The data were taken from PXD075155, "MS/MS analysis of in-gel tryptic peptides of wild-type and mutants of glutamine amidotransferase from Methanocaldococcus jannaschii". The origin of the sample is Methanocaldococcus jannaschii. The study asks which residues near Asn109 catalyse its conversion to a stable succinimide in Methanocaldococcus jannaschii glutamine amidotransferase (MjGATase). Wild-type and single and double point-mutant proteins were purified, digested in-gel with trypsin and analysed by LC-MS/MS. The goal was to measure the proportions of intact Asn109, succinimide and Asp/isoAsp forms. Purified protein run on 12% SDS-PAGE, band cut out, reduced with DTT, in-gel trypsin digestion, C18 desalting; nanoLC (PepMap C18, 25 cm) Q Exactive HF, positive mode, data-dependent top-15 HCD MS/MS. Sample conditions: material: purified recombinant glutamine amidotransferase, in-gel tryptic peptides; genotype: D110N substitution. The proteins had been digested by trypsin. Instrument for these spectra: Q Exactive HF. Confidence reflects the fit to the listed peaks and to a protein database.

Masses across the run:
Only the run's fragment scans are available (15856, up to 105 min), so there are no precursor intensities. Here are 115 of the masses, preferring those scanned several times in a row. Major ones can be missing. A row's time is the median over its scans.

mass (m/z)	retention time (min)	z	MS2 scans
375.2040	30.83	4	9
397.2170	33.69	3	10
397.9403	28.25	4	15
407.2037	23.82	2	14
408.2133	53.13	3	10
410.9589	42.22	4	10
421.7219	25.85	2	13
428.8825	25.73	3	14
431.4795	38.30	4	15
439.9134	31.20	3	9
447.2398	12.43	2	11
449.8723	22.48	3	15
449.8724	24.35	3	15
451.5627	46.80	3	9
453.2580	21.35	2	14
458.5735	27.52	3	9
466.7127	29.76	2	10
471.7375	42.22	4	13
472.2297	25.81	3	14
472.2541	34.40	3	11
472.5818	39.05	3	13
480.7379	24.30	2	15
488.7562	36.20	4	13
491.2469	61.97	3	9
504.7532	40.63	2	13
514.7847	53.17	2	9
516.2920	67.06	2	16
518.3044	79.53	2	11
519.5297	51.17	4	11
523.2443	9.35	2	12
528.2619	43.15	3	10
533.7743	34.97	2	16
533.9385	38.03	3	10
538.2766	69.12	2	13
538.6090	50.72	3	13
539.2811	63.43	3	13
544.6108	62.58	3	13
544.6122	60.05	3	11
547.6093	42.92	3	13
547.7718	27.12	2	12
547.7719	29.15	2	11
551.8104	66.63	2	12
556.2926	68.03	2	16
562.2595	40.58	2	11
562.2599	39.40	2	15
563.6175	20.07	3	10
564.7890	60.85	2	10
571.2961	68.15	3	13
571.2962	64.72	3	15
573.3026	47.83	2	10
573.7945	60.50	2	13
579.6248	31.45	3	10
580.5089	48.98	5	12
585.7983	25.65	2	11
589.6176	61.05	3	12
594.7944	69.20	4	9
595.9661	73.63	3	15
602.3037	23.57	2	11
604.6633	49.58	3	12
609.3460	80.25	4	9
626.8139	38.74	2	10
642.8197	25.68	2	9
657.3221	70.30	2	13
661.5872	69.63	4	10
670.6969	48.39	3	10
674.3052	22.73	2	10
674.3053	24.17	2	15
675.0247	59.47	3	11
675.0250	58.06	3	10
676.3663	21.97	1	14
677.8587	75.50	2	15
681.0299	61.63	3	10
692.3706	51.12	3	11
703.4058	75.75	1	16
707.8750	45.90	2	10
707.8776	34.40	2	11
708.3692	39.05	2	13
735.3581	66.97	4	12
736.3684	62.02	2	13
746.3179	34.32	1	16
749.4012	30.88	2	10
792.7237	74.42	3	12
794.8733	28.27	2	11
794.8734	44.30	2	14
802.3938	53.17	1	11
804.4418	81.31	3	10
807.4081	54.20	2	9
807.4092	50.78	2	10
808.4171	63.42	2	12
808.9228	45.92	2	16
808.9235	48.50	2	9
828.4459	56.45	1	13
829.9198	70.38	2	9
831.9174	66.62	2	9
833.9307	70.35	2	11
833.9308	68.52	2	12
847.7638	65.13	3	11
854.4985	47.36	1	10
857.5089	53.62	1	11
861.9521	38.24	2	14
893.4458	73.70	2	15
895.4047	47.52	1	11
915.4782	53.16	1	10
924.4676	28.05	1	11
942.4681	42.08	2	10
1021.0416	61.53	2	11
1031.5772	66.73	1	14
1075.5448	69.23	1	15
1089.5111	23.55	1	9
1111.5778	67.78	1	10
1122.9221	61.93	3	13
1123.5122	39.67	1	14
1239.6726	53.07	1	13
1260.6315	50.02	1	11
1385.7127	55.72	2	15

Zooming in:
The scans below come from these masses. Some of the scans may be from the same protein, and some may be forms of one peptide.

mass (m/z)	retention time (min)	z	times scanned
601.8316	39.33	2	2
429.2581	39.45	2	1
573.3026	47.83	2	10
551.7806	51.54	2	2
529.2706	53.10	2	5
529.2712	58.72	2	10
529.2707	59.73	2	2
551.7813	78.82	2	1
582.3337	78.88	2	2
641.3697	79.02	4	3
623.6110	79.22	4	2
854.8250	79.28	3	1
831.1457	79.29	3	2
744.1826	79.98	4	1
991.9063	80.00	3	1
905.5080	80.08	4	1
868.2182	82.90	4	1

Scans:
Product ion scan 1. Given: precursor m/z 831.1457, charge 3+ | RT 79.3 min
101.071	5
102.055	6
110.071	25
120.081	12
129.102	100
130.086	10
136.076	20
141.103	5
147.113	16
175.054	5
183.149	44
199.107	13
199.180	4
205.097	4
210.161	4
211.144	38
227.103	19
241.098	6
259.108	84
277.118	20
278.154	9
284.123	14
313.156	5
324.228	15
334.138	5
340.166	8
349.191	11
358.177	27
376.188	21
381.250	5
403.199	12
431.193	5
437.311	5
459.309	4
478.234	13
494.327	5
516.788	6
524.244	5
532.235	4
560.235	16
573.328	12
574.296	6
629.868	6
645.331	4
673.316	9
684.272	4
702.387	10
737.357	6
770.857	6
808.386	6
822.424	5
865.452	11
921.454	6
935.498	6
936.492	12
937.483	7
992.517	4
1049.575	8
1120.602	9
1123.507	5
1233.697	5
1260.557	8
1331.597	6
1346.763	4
Annotation: -
Proposed peptides: unidentified

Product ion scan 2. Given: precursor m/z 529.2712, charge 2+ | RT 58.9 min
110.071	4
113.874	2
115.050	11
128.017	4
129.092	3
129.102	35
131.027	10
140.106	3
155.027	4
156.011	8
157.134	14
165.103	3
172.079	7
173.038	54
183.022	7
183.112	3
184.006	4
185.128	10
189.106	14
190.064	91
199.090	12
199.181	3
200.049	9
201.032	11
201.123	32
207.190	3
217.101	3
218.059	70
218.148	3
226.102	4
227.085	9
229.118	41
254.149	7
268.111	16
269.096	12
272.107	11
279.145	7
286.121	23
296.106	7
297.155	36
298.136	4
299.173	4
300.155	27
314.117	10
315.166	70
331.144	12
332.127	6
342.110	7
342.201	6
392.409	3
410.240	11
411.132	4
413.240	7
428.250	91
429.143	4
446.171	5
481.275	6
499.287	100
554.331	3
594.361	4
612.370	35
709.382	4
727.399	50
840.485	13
Annotation: y2 +AK = 218.148; y3 +N(-17.03) = 315.166; y4 +L = 428.250; y5 +A = 499.287; y6 +I = 612.370; y7 +D = 727.399; y8 +I = 840.485; b2 +NC = 218.059; b3 +I = 331.144; b4 +D = 446.171; y1-H2O = 129.102; y2-NH3 = 201.123; y3-H2O = 297.155; y3-NH3 = 298.136; y4-H2O = 410.240; y7-H2O = 709.382; b2-H2O = 200.049; b2-NH3 = 201.032; b3-NH3 = 314.117; b4-NH3 = 429.143; a2 = 190.064; int IA-CO = 157.134; int IA = 185.128; int CI-CO = 189.106; int CI = 217.101; int ID = 229.118; int DIA = 300.155; int CID = 332.127; int IDI = 342.201; int IDIA = 413.240
Proposed peptides:
#1 NCIDIALN(-17.03)AK	60%
Protein: GMP synthase [glutamine-hydrolyzing] subunit A (guaAA, Q58970), if the peptide is right

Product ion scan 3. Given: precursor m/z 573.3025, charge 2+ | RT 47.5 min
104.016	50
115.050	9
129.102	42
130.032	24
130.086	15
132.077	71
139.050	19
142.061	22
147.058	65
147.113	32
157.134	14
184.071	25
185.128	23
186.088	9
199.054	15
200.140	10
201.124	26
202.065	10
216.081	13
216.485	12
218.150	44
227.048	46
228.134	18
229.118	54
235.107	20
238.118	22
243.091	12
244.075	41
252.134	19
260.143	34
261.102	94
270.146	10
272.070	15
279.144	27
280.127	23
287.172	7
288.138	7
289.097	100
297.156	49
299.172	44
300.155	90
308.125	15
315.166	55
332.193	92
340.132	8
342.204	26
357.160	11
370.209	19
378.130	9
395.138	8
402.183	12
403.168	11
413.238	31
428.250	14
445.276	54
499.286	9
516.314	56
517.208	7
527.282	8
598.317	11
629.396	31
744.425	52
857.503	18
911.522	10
Annotation: y1 +K = 147.113; y2 +A = 218.150; y3 +N = 332.193; y4 +L = 445.276; y5 +A = 516.314; y6 +I = 629.396; y7 +D = 744.425; y8 +I = 857.503; b2 +NC(+71.04) = 289.097; b3 +I = 402.183; b4 +D = 517.208; y1-H2O = 129.102; y1-NH3 = 130.086; y2-H2O = 200.140; y2-NH3 = 201.124; y3-NH3 = 315.166; y4-NH3 = 428.250; y5-NH3 = 499.286; b2-NH3 = 272.070; a2 = 261.102; int ALN = 299.172; int DIA = 300.155; int IDI = 342.204; int ALNA = 370.209; int IDIA = 413.238
Proposed peptides:
#1 NC(+71.04)IDIALNAK	70%
Protein: GMP synthase [glutamine-hydrolyzing] subunit A (guaAA, Q58970), if the peptide is right

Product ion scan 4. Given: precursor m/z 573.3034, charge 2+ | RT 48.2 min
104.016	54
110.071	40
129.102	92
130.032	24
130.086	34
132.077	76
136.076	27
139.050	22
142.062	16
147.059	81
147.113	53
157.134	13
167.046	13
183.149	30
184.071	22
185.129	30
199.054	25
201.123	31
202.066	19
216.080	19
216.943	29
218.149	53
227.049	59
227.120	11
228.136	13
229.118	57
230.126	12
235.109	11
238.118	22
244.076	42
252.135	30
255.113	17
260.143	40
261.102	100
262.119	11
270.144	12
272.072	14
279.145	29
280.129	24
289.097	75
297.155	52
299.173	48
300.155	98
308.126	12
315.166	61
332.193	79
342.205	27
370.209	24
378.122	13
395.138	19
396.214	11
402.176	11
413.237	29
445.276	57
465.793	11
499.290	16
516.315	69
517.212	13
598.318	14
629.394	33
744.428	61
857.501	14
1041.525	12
Annotation: y1 +K = 147.113; y2 +A = 218.149; y3 +N = 332.193; y4 +L = 445.276; y5 +A = 516.315; y6 +I = 629.394; y7 +D = 744.428; y8 +I = 857.501; b2 +NC(+71.04) = 289.097; b3 +I = 402.176; b4 +D = 517.212; y1-H2O = 129.102; y1-NH3 = 130.086; y2-NH3 = 201.123; y3-NH3 = 315.166; y5-NH3 = 499.290; b2-NH3 = 272.072; a2 = 261.102; int ALN = 299.173; int DIA = 300.155; int IDI = 342.205; int ALNA = 370.209; int IDIA = 413.237
Proposed peptides:
#1 NC(+71.04)IDIALNAK	75%
Protein: GMP synthase [glutamine-hydrolyzing] subunit A (guaAA, Q58970), if the peptide is right

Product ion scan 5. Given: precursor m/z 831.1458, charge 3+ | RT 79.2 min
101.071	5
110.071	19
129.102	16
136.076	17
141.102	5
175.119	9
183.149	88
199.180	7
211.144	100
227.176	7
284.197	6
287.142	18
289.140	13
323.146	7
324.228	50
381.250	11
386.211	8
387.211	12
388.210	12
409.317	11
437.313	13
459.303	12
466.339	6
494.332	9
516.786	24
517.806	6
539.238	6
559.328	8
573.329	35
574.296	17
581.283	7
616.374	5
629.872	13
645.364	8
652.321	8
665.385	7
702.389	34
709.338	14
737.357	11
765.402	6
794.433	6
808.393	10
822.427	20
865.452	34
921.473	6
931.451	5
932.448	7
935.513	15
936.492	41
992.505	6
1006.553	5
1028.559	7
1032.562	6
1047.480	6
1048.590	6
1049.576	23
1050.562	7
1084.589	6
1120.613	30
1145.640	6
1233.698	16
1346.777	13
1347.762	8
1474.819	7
Annotation: -
Proposed peptides: unidentified

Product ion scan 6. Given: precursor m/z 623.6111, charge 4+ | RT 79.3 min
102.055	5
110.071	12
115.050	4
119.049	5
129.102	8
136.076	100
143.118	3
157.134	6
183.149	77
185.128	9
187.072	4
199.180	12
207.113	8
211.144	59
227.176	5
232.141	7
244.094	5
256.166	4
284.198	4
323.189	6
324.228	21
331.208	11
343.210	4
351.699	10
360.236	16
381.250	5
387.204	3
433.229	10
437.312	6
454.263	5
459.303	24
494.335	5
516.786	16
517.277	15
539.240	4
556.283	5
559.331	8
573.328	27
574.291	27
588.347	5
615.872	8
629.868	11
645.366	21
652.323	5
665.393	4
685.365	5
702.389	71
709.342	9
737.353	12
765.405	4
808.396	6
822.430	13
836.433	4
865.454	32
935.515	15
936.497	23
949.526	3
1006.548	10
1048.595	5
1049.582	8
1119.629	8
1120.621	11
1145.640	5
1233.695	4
Annotation: -
Proposed peptides: none found

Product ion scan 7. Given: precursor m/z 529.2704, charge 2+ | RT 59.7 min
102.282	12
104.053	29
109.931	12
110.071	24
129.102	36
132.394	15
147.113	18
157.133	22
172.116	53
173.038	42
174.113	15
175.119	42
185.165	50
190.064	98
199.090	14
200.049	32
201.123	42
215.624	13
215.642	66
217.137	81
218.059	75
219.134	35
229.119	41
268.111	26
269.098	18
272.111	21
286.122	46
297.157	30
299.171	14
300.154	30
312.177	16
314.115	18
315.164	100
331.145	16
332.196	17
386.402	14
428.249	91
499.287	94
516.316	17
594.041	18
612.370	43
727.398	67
Annotation: -
Proposed peptides: unidentified

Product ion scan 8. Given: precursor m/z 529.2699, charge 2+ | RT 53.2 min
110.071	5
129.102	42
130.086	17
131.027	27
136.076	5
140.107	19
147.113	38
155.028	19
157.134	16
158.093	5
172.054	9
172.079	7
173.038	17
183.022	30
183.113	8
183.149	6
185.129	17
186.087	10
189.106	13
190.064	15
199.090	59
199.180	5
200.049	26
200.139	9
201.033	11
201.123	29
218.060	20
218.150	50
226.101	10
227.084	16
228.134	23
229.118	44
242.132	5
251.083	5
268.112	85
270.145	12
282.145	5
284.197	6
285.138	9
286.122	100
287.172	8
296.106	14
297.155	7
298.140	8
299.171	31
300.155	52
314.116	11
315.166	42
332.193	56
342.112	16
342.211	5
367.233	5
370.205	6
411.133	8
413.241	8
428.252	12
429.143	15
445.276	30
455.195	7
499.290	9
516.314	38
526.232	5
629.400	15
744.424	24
Annotation: y1 +K = 147.113; y2 +A = 218.150; y3 +N = 332.193; y4 +L = 445.276; y5 +A = 516.314; y6 +I = 629.400; y7 +D = 744.424; b2 +N(-17.03)C = 201.033; b3 +I = 314.116; b4 +D = 429.143; y1-H2O = 129.102; y1-NH3 = 130.086; y2-H2O = 200.139; y2-NH3 = 201.123; y3-NH3 = 315.166; y4-NH3 = 428.252; y5-NH3 = 499.290; b2-H2O = 183.022; b3-H2O = 296.106; b4-H2O = 411.133; a2 = 173.038; a3 = 286.122; int IA-CO = 157.134; int NA-CO = 158.093; int IA = 185.129; int NA = 186.087; int LN = 228.134; int ID = 229.118; int ALN = 299.171; int DIA = 300.155; int ALNA = 370.205; int IDIA = 413.241
Proposed peptides:
#1 N(-17.03)CIDIALNAK	30%
Protein: GMP synthase [glutamine-hydrolyzing] subunit A (guaAA, Q58970), if the peptide is right

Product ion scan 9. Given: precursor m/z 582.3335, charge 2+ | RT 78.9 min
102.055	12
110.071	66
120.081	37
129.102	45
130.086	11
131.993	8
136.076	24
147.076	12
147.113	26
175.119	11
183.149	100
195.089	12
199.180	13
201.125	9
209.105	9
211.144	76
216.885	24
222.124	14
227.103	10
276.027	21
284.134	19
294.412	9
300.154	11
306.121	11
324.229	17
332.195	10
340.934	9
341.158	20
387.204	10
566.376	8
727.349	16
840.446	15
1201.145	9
Annotation: y1 +Q = 147.076; y2 +H = 284.134; y3 +G = 341.158; y7 = 727.349; y8 +L = 840.446; b2 +LP = 211.144; b3 +I = 324.229; a2 = 183.149; int GH = 195.089; int LGIC = 387.204; H immonium = 110.071
Proposed peptides:
#1 LPILGICLGHQ	99%
Protein: GMP synthase [glutamine-hydrolyzing] subunit A (guaAA, Q58970)

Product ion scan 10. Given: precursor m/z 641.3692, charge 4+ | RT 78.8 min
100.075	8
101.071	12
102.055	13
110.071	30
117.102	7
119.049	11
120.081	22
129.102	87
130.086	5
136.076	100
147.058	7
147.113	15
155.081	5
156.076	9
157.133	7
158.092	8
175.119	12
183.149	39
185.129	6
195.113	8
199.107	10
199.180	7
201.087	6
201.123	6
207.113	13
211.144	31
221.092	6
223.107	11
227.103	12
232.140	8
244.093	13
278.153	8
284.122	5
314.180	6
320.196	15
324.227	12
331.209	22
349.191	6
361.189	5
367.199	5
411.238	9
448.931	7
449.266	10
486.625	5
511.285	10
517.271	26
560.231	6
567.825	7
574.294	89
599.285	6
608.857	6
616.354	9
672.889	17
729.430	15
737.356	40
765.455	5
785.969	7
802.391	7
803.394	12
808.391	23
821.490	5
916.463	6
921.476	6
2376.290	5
Annotation: y1 +R = 175.119; y2 +G = 232.140; y3 +V = 331.209; y5 +GE = 517.271; y6 +G = 574.294; y7 +Y = 737.356; y8 +A = 808.391; y9 +L = 921.476; b12++ = 608.857; b13++ +Q = 672.889; b13+++ = 448.931; b14++ +L = 729.430; b14+++ = 486.625; b15++ +I = 785.969; b16++ +A = 821.490; y1-NH3 = 158.092; y3-NH3 = 314.180; int IA-CO = 157.133; int LP-CO = 183.149; int IA = 185.129; int LP = 211.144; int YG = 221.092; int GGE = 244.093; int LPI = 324.227; Q immonium = 101.071; E immonium = 102.055; H immonium = 110.071; Y immonium = 136.076; b13+++ 13C = 449.266
Proposed peptides:
#1 AKLPILGICLGHQLIALAYGGEVGR	98%
Protein: GMP synthase [glutamine-hydrolyzing] subunit A (guaAA, Q58970)

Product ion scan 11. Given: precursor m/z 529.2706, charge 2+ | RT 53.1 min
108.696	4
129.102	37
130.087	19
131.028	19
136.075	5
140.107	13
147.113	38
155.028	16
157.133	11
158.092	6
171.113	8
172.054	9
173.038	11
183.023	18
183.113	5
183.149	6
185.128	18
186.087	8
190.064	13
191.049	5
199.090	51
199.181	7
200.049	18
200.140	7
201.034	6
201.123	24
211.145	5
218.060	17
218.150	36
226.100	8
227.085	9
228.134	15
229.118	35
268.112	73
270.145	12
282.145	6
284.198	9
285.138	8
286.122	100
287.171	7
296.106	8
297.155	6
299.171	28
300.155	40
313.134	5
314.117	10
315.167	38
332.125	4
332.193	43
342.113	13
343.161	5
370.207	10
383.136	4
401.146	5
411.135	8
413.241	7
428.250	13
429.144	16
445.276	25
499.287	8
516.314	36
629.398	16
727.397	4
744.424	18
Annotation: -
Proposed peptides: unknown

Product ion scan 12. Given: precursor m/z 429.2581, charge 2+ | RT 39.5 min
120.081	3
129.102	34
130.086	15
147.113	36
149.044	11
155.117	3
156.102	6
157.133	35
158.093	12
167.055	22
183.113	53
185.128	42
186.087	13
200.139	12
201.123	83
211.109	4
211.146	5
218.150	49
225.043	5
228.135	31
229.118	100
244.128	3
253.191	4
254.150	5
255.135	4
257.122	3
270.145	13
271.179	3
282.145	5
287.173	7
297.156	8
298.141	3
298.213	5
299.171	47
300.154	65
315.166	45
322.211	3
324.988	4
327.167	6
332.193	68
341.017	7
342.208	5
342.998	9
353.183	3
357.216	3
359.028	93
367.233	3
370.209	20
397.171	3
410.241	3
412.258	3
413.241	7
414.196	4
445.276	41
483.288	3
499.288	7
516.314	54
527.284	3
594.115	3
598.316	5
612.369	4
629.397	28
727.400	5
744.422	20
Annotation: y1 +K = 147.113; y2 +A = 218.150; y3 +N = 332.193; y4 +L = 445.276; y5 +A = 516.314; y6 +I = 629.397; y7 +D = 744.422; b2 +ID = 229.118; b4 +IA = 413.241; y1-H2O = 129.102; y1-NH3 = 130.086; y2-H2O = 200.139; y3-NH3 = 315.166; y5-NH3 = 499.288; y6-NH3 = 612.369; y7-NH3 = 727.400; b2-H2O = 211.109; a2 = 201.123; int IA-CO = 157.133; int NA-CO = 158.093; int IA = 185.128; int NA = 186.087; int LN = 228.135; int IAL = 298.213; int ALN = 299.171; int DIA = 300.154; int ALNA = 370.209; int IALN = 412.258
Proposed peptides:
#1 IDIALNAK	99%
Protein: GMP synthase [glutamine-hydrolyzing] subunit A (guaAA, Q58970)

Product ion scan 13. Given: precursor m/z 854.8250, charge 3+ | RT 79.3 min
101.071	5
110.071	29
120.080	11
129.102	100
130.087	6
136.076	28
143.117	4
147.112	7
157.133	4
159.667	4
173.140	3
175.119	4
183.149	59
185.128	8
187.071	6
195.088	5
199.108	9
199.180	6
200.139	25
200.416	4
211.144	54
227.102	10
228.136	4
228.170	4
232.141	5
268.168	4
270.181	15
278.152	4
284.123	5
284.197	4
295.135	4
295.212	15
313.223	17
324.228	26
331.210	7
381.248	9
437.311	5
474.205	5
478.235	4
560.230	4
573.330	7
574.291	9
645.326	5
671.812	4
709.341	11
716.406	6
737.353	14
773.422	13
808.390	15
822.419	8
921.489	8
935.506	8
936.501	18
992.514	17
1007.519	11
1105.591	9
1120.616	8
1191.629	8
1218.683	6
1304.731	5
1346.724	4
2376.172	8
The same neutral mass as scan 10, in a different charge state. Recurring here: scan 10's y1, y2, y3, y6, y7, y8 and y9.
Annotation: y1 +R = 175.119; y2 +G = 232.141; y3 +V = 331.210; y6 +GGE = 574.291; y7 +Y = 737.353; y8 +A = 808.390; y9 +L = 921.489; y10 +A = 992.514; y11 +I = 1105.591; y12 +L = 1218.683; y13 +Q = 1346.724; y18++ = 935.506; b2 +AK = 200.139; b3 +L = 313.223; b3-H2O = 295.212; int ILG = 284.197; int LPI = 324.228; int PILG = 381.248; int LPIL = 437.311; Q immonium = 101.071; H immonium = 110.071; Y immonium = 136.076
Proposed peptides:
#1 AKLPILGICLGHQLIALAYGGEVGR	99%
Protein: GMP synthase [glutamine-hydrolyzing] subunit A (guaAA, Q58970)

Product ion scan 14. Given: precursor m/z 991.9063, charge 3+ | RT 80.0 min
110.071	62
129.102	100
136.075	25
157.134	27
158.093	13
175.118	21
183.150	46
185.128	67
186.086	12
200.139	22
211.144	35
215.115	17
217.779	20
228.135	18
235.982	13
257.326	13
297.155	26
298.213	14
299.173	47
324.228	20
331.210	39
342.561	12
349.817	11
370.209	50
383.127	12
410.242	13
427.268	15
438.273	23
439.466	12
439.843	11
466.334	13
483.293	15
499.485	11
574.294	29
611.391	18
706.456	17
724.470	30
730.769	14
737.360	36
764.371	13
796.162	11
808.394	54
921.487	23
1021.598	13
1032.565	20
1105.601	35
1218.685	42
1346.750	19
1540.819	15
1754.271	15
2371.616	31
Relative to scan 13, this peptide measures about 411.24 Da heavier. Shared peaks include scan 13's y3, y6, y7, y8, y9, y11, y12 and y13. Moved by the same mass: that scan's b2 to 611.391 (b6 here), b3 to 724.470 (b7 here).
Annotation: y1 +R = 175.118; y3 +VG = 331.210; y6 +GGE = 574.294; y7 +Y = 737.360; y8 +A = 808.394; y9 +L = 921.487; y11 +IA = 1105.601; y12 +L = 1218.685; y13 +Q = 1346.750; y15 +GH = 1540.819; b2 +IA = 185.128; b3 +L = 298.213; b5 +NA = 483.293; b6 +K = 611.391; b7 +L = 724.470; y1-NH3 = 158.093; y2-NH3 = 215.115; b7-H2O = 706.456; a2 = 157.134; int LP-CO = 183.150; int NA = 186.086; int AK = 200.139; int LP = 211.144; int LN = 228.135; int ALN = 299.173; int LPI = 324.228; int ALNA = 370.209; int LNAK = 427.268; H immonium = 110.071; Y immonium = 136.075
Proposed peptides:
#1 IALNAKLPILGICLGHQLIALAYGGEVGR	99%
Protein: GMP synthase [glutamine-hydrolyzing] subunit A (guaAA, Q58970)

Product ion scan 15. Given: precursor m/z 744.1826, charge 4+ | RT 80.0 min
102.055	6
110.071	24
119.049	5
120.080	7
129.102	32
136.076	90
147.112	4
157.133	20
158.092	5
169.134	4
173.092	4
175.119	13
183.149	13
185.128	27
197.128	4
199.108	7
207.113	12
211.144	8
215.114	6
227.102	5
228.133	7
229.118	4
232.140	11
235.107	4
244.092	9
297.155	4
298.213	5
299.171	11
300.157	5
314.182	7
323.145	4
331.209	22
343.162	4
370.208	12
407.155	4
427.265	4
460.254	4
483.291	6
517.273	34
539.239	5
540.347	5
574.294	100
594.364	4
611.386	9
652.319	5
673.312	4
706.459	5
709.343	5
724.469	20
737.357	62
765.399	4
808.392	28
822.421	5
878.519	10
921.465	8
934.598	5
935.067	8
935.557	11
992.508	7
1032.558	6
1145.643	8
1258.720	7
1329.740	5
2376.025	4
Same neutral mass as scan 14, at another charge and at about the same time. Shared peaks include scan 14's b5, b6, b7, y1, y3, y6, y7 and y8.
Annotation: y1 +R = 175.119; y2 +G = 232.140; y3 +V = 331.209; y4 +E = 460.254; y5 +G = 517.273; y6 +G = 574.294; y7 +Y = 737.357; y8 +A = 808.392; y10 +AL = 992.508; b2 +IA = 185.128; b3 +L = 298.213; b5 +NA = 483.291; b6 +K = 611.386; b7 +L = 724.469; b9 +PI = 934.598; b17++ = 878.519; b18++ +L = 935.067; y1-NH3 = 158.092; y2-NH3 = 215.114; y3-NH3 = 314.182; b6-NH3 = 594.364; b7-H2O = 706.459; a2 = 157.133; int LP-CO = 183.149; int AY-CO = 207.113; int LP = 211.144; int LN = 228.133; int EV = 229.118; int AY = 235.107; int GGE = 244.092; int ALN = 299.171; int GHQ = 323.145; int GGEV = 343.162; int ALNA = 370.208; int YGGE = 407.155; int LNAK = 427.265; E immonium = 102.055; H immonium = 110.071; Y immonium = 136.076
Proposed peptides:
#1 IALNAKLPILGICLGHQLIALAYGGEVGR	99%
Protein: GMP synthase [glutamine-hydrolyzing] subunit A (guaAA, Q58970)

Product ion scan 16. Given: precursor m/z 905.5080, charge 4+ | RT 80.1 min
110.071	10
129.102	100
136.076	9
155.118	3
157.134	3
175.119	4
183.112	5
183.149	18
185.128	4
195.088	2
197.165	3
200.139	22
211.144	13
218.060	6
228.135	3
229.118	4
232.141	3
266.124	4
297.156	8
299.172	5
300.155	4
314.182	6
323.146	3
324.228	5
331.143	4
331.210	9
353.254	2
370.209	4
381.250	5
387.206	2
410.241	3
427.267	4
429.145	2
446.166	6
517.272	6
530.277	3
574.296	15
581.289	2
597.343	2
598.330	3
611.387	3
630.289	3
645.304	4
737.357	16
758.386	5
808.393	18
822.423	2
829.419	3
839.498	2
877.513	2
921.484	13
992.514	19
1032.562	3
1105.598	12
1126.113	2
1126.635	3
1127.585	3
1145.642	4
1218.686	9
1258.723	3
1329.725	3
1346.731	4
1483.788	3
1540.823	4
Annotation: y1 +R = 175.119; y2 +G = 232.141; y3 +V = 331.210; y5 +GE = 517.272; y6 +G = 574.296; y7 +Y = 737.357; y8 +A = 808.393; y9 +L = 921.484; y10 +A = 992.514; y11 +I = 1105.598; y12 +L = 1218.686; y13 +Q = 1346.731; y14 +H = 1483.788; y15 +G = 1540.823; b2 +AK = 200.139; b3 +N = 314.182; b5 +CI = 530.277; b6 +D = 645.304; b7 +I = 758.386; b8 +A = 829.419; b11 +LNA = 1127.585; y13-NH3 = 1329.725; b2-NH3 = 183.112; b3-NH3 = 297.156; int IA-CO = 157.134; int LP-CO = 183.149; int IA = 185.128; int GH = 195.088; int LP = 211.144; int NC = 218.060; int LN = 228.135; int ID = 229.118; int HQ = 266.124; int ALN = 299.172; int DIA = 300.155; int GHQ = 323.146; int LPI = 324.228; int NCI = 331.143; int ALNA = 370.209; int PILG = 381.250; int LGIC = 387.206; int LNAK = 427.267; int PILGIC = 597.343; H immonium = 110.071; Y immonium = 136.076
Proposed peptides:
#1 AKNCIDIALNAKLPILGICLGHQLIALAYGGEVGR picked at isotope +1	95%
Protein: GMP synthase [glutamine-hydrolyzing] subunit A (guaAA, Q58970)

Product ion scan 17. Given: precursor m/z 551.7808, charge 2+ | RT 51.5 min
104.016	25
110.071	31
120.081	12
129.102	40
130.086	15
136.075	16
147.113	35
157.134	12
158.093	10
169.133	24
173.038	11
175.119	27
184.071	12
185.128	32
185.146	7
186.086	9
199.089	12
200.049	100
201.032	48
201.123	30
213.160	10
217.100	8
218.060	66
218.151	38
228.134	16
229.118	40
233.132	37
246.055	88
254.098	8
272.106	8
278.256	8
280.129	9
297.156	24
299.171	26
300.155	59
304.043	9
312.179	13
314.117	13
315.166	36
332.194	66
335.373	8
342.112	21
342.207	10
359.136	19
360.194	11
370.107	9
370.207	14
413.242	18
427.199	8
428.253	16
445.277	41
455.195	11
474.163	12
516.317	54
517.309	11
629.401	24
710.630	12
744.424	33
Relative to scan 12, this peptide measures about 245.05 Da heavier. Shared peaks include that scan's y1, y2, y3, y4, y5, y6 and y7. Moved by the same mass: that scan's b2 to 474.163 (b4 here).
Annotation: y1 +K = 147.113; y2 +A = 218.151; y3 +N = 332.194; y4 +L = 445.277; y5 +A = 516.317; y6 +I = 629.401; y7 +D = 744.424; b2 +(+27.99)-NC = 246.055; b3 +I = 359.136; b4 +D = 474.163; y1-H2O = 129.102; y1-NH3 = 130.086; y2-NH3 = 201.123; y3-NH3 = 315.166; y4-NH3 = 428.253; b3-NH3 = 342.112; a2 = 218.060; int IA-CO = 157.134; int NA-CO = 158.093; int IA = 185.128; int NA = 186.086; int CI = 217.100; int LN = 228.134; int ID = 229.118; int ALN = 299.171; int DIA = 300.155; int ALNA = 370.207; int IDIA = 413.242
Proposed peptides:
#1 (+27.99)-NCIDIALNAK	85%
Protein: GMP synthase [glutamine-hydrolyzing] subunit A (guaAA, Q58970)

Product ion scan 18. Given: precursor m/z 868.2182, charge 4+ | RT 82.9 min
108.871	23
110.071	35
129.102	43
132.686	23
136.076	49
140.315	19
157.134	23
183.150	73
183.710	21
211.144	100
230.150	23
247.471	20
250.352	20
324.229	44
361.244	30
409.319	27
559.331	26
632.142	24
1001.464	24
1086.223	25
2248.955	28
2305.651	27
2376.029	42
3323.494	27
Annotation: y3 +LTK = 361.244; b2 +LP = 211.144; b3 +I = 324.229; y1-H2O = 129.102; y2-H2O = 230.150; a2 = 183.150; H immonium = 110.071; Y immonium = 136.076
Proposed peptides:
#1 LPILGICLGHQLIALAYGGEVGRAEAEEYALTK picked at isotope +1	55%
Protein: GMP synthase [glutamine-hydrolyzing] subunit A (guaAA, Q58970), if the peptide is right

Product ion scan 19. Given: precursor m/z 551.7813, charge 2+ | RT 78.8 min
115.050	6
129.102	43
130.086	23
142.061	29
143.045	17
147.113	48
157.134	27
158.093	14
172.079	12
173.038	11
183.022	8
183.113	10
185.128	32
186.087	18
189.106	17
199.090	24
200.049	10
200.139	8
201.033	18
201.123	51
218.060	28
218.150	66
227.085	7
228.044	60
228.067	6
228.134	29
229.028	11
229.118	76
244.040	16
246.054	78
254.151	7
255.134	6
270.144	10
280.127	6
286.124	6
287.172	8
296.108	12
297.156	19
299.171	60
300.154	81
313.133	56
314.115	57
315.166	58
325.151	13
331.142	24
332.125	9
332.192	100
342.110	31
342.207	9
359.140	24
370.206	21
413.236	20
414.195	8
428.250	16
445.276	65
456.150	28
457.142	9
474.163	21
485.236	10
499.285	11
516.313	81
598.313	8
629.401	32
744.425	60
Same precursor as scan 17, but 27 min later. Shared peaks include scan 17's b4, y1, y2, y3, y4, y5, y6 and y7.
Annotation: y1 +K = 147.113; y2 +A = 218.150; y3 +N = 332.192; y4 +L = 445.276; y5 +A = 516.313; y6 +I = 629.401; y7 +D = 744.425; b1 +(+27.99)-N = 143.045; b2 +C = 246.054; b3 +I = 359.140; b4 +D = 474.163; y1-H2O = 129.102; y1-NH3 = 130.086; y2-H2O = 200.139; y2-NH3 = 201.123; y3-NH3 = 315.166; y4-NH3 = 428.250; y5-NH3 = 499.285; b2-H2O = 228.044; b2-NH3 = 229.028; b3-NH3 = 342.110; b4-H2O = 456.150; b4-NH3 = 457.142; a1 = 115.050; a2 = 218.060; a3 = 331.142; int IA-CO = 157.134; int NA-CO = 158.093; int IA = 185.128; int NA = 186.087; int LN = 228.134; int ID = 229.118; int ALN = 299.171; int DIA = 300.154; int CID = 332.125; int ALNA = 370.206; int IDIA = 413.236
Proposed peptides:
#1 (+27.99)-NCIDIALNAK	90%
Protein: GMP synthase [glutamine-hydrolyzing] subunit A (guaAA, Q58970)

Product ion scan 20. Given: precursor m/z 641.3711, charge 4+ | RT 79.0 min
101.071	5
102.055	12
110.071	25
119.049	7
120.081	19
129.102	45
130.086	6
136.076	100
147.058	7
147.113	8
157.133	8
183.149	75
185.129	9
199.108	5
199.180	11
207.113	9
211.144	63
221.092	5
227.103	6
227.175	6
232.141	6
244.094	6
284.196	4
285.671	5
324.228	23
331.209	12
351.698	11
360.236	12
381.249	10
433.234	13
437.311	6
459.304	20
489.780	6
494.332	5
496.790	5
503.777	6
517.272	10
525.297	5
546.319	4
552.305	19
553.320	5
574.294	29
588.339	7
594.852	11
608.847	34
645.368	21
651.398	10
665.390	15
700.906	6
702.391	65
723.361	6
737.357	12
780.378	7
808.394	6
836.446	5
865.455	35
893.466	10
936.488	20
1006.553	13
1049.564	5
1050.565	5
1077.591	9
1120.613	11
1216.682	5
Same neutral mass as scan 13, at another charge and at about the same time. The peaks in common include scan 13's y2, y3, y6, y7 and y8.
Annotation: y2 +GR = 232.141; y3 +V = 331.209; y5 +GE = 517.272; y6 +G = 574.294; y7 +Y = 737.357; y8 +A = 808.394; int GGE = 244.094; int ILG = 284.196; int LPI = 324.228; int PILG = 381.249; int LPIL = 437.311; int PILGI = 494.332; Q immonium = 101.071; E immonium = 102.055; H immonium = 110.071; Y immonium = 136.076
Proposed peptides:
#1 AKLPILGICLGHQLIALAYGGEVGR	75%
Protein: GMP synthase [glutamine-hydrolyzing] subunit A (guaAA, Q58970), if the peptide is right

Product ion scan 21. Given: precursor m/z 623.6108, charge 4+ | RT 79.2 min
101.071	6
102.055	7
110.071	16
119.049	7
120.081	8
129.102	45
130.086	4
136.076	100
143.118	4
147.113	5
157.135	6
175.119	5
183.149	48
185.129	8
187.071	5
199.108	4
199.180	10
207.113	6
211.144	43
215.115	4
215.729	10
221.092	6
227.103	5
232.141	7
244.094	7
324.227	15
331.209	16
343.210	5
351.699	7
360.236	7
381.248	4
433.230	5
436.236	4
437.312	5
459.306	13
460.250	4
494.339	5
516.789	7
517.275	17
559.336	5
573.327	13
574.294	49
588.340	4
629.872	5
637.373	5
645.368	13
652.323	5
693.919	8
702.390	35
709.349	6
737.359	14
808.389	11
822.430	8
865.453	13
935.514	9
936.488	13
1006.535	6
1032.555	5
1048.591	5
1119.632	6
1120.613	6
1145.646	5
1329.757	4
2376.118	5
Annotation: -
Proposed peptides: unidentified

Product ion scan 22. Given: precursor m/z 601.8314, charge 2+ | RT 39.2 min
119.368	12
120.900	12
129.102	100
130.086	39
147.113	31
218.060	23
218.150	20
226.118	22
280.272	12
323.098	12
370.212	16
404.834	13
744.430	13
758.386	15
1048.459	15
Compared with scan 12, the neutral mass is about 345.15 Da heavier. The peaks in common include that scan's y1, y2 and y7. Moved by the same mass: scan 12's b4 to 758.386 (b7 here).
Annotation: y1 +K = 147.113; y2 +A = 218.150; y7 = 744.430; b7 = 758.386; y1-H2O = 129.102; y1-NH3 = 130.086; b2-NH3 = 226.118; int ALNA = 370.212
Proposed peptides:
#1 KNCIDIALNAK	90%
Protein: GMP synthase [glutamine-hydrolyzing] subunit A (guaAA, Q58970)

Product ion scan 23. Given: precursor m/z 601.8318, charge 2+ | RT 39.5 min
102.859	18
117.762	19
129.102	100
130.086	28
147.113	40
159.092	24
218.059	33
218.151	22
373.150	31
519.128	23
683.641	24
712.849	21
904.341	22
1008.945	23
Annotation: y1 +K = 147.113; y2 +A = 218.151; y1-H2O = 129.102; y1-NH3 = 130.086
Proposed peptides:
#1 KNCIDIALNAK	60%
Protein: GMP synthase [glutamine-hydrolyzing] subunit A (guaAA, Q58970), if the peptide is right

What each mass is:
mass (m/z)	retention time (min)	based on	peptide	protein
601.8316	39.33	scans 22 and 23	KNCIDIALNAK	guaAA
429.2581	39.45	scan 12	IDIALNAK	guaAA
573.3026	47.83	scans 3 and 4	NC(+71.04)IDIALNAK (uncertain)	guaAA, if the peptide is right
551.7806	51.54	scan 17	(+27.99)-NCIDIALNAK	guaAA
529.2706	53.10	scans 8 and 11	N(-17.03)CIDIALNAK (only a guess)	guaAA, if the peptide is right
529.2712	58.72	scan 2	NCIDIALN(-17.03)AK (uncertain)	guaAA, if the peptide is right
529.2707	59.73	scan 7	unlabelled	-
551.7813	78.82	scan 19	(+27.99)-NCIDIALNAK	guaAA
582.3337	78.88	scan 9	LPILGICLGHQ	guaAA
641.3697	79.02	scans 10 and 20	AKLPILGICLGHQLIALAYGGEVGR	guaAA
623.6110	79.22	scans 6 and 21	unlabelled	-
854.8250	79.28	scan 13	AKLPILGICLGHQLIALAYGGEVGR	guaAA
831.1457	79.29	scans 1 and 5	unlabelled	-
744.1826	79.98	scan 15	IALNAKLPILGICLGHQLIALAYGGEVGR	guaAA
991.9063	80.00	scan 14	IALNAKLPILGICLGHQLIALAYGGEVGR	guaAA
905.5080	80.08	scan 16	AKNCIDIALNAKLPILGICLGHQLIALAYGGEVGR picked at isotope +1	guaAA
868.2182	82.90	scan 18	LPILGICLGHQLIALAYGGEVGRAEAEEYALTK picked at isotope +1 (uncertain)	guaAA, if the peptide is right

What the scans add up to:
- Scans 9, 10, 12, 13, 14, 15, 16, 17, 19 and 22: 7 peptides of GMP synthase [glutamine-hydrolyzing] subunit A (guaAA, Q58970). These scans cover residues 58-92 of its 188 residues. Scans 2, 3, 4, 8, 18, 20 and 23 may belong here too.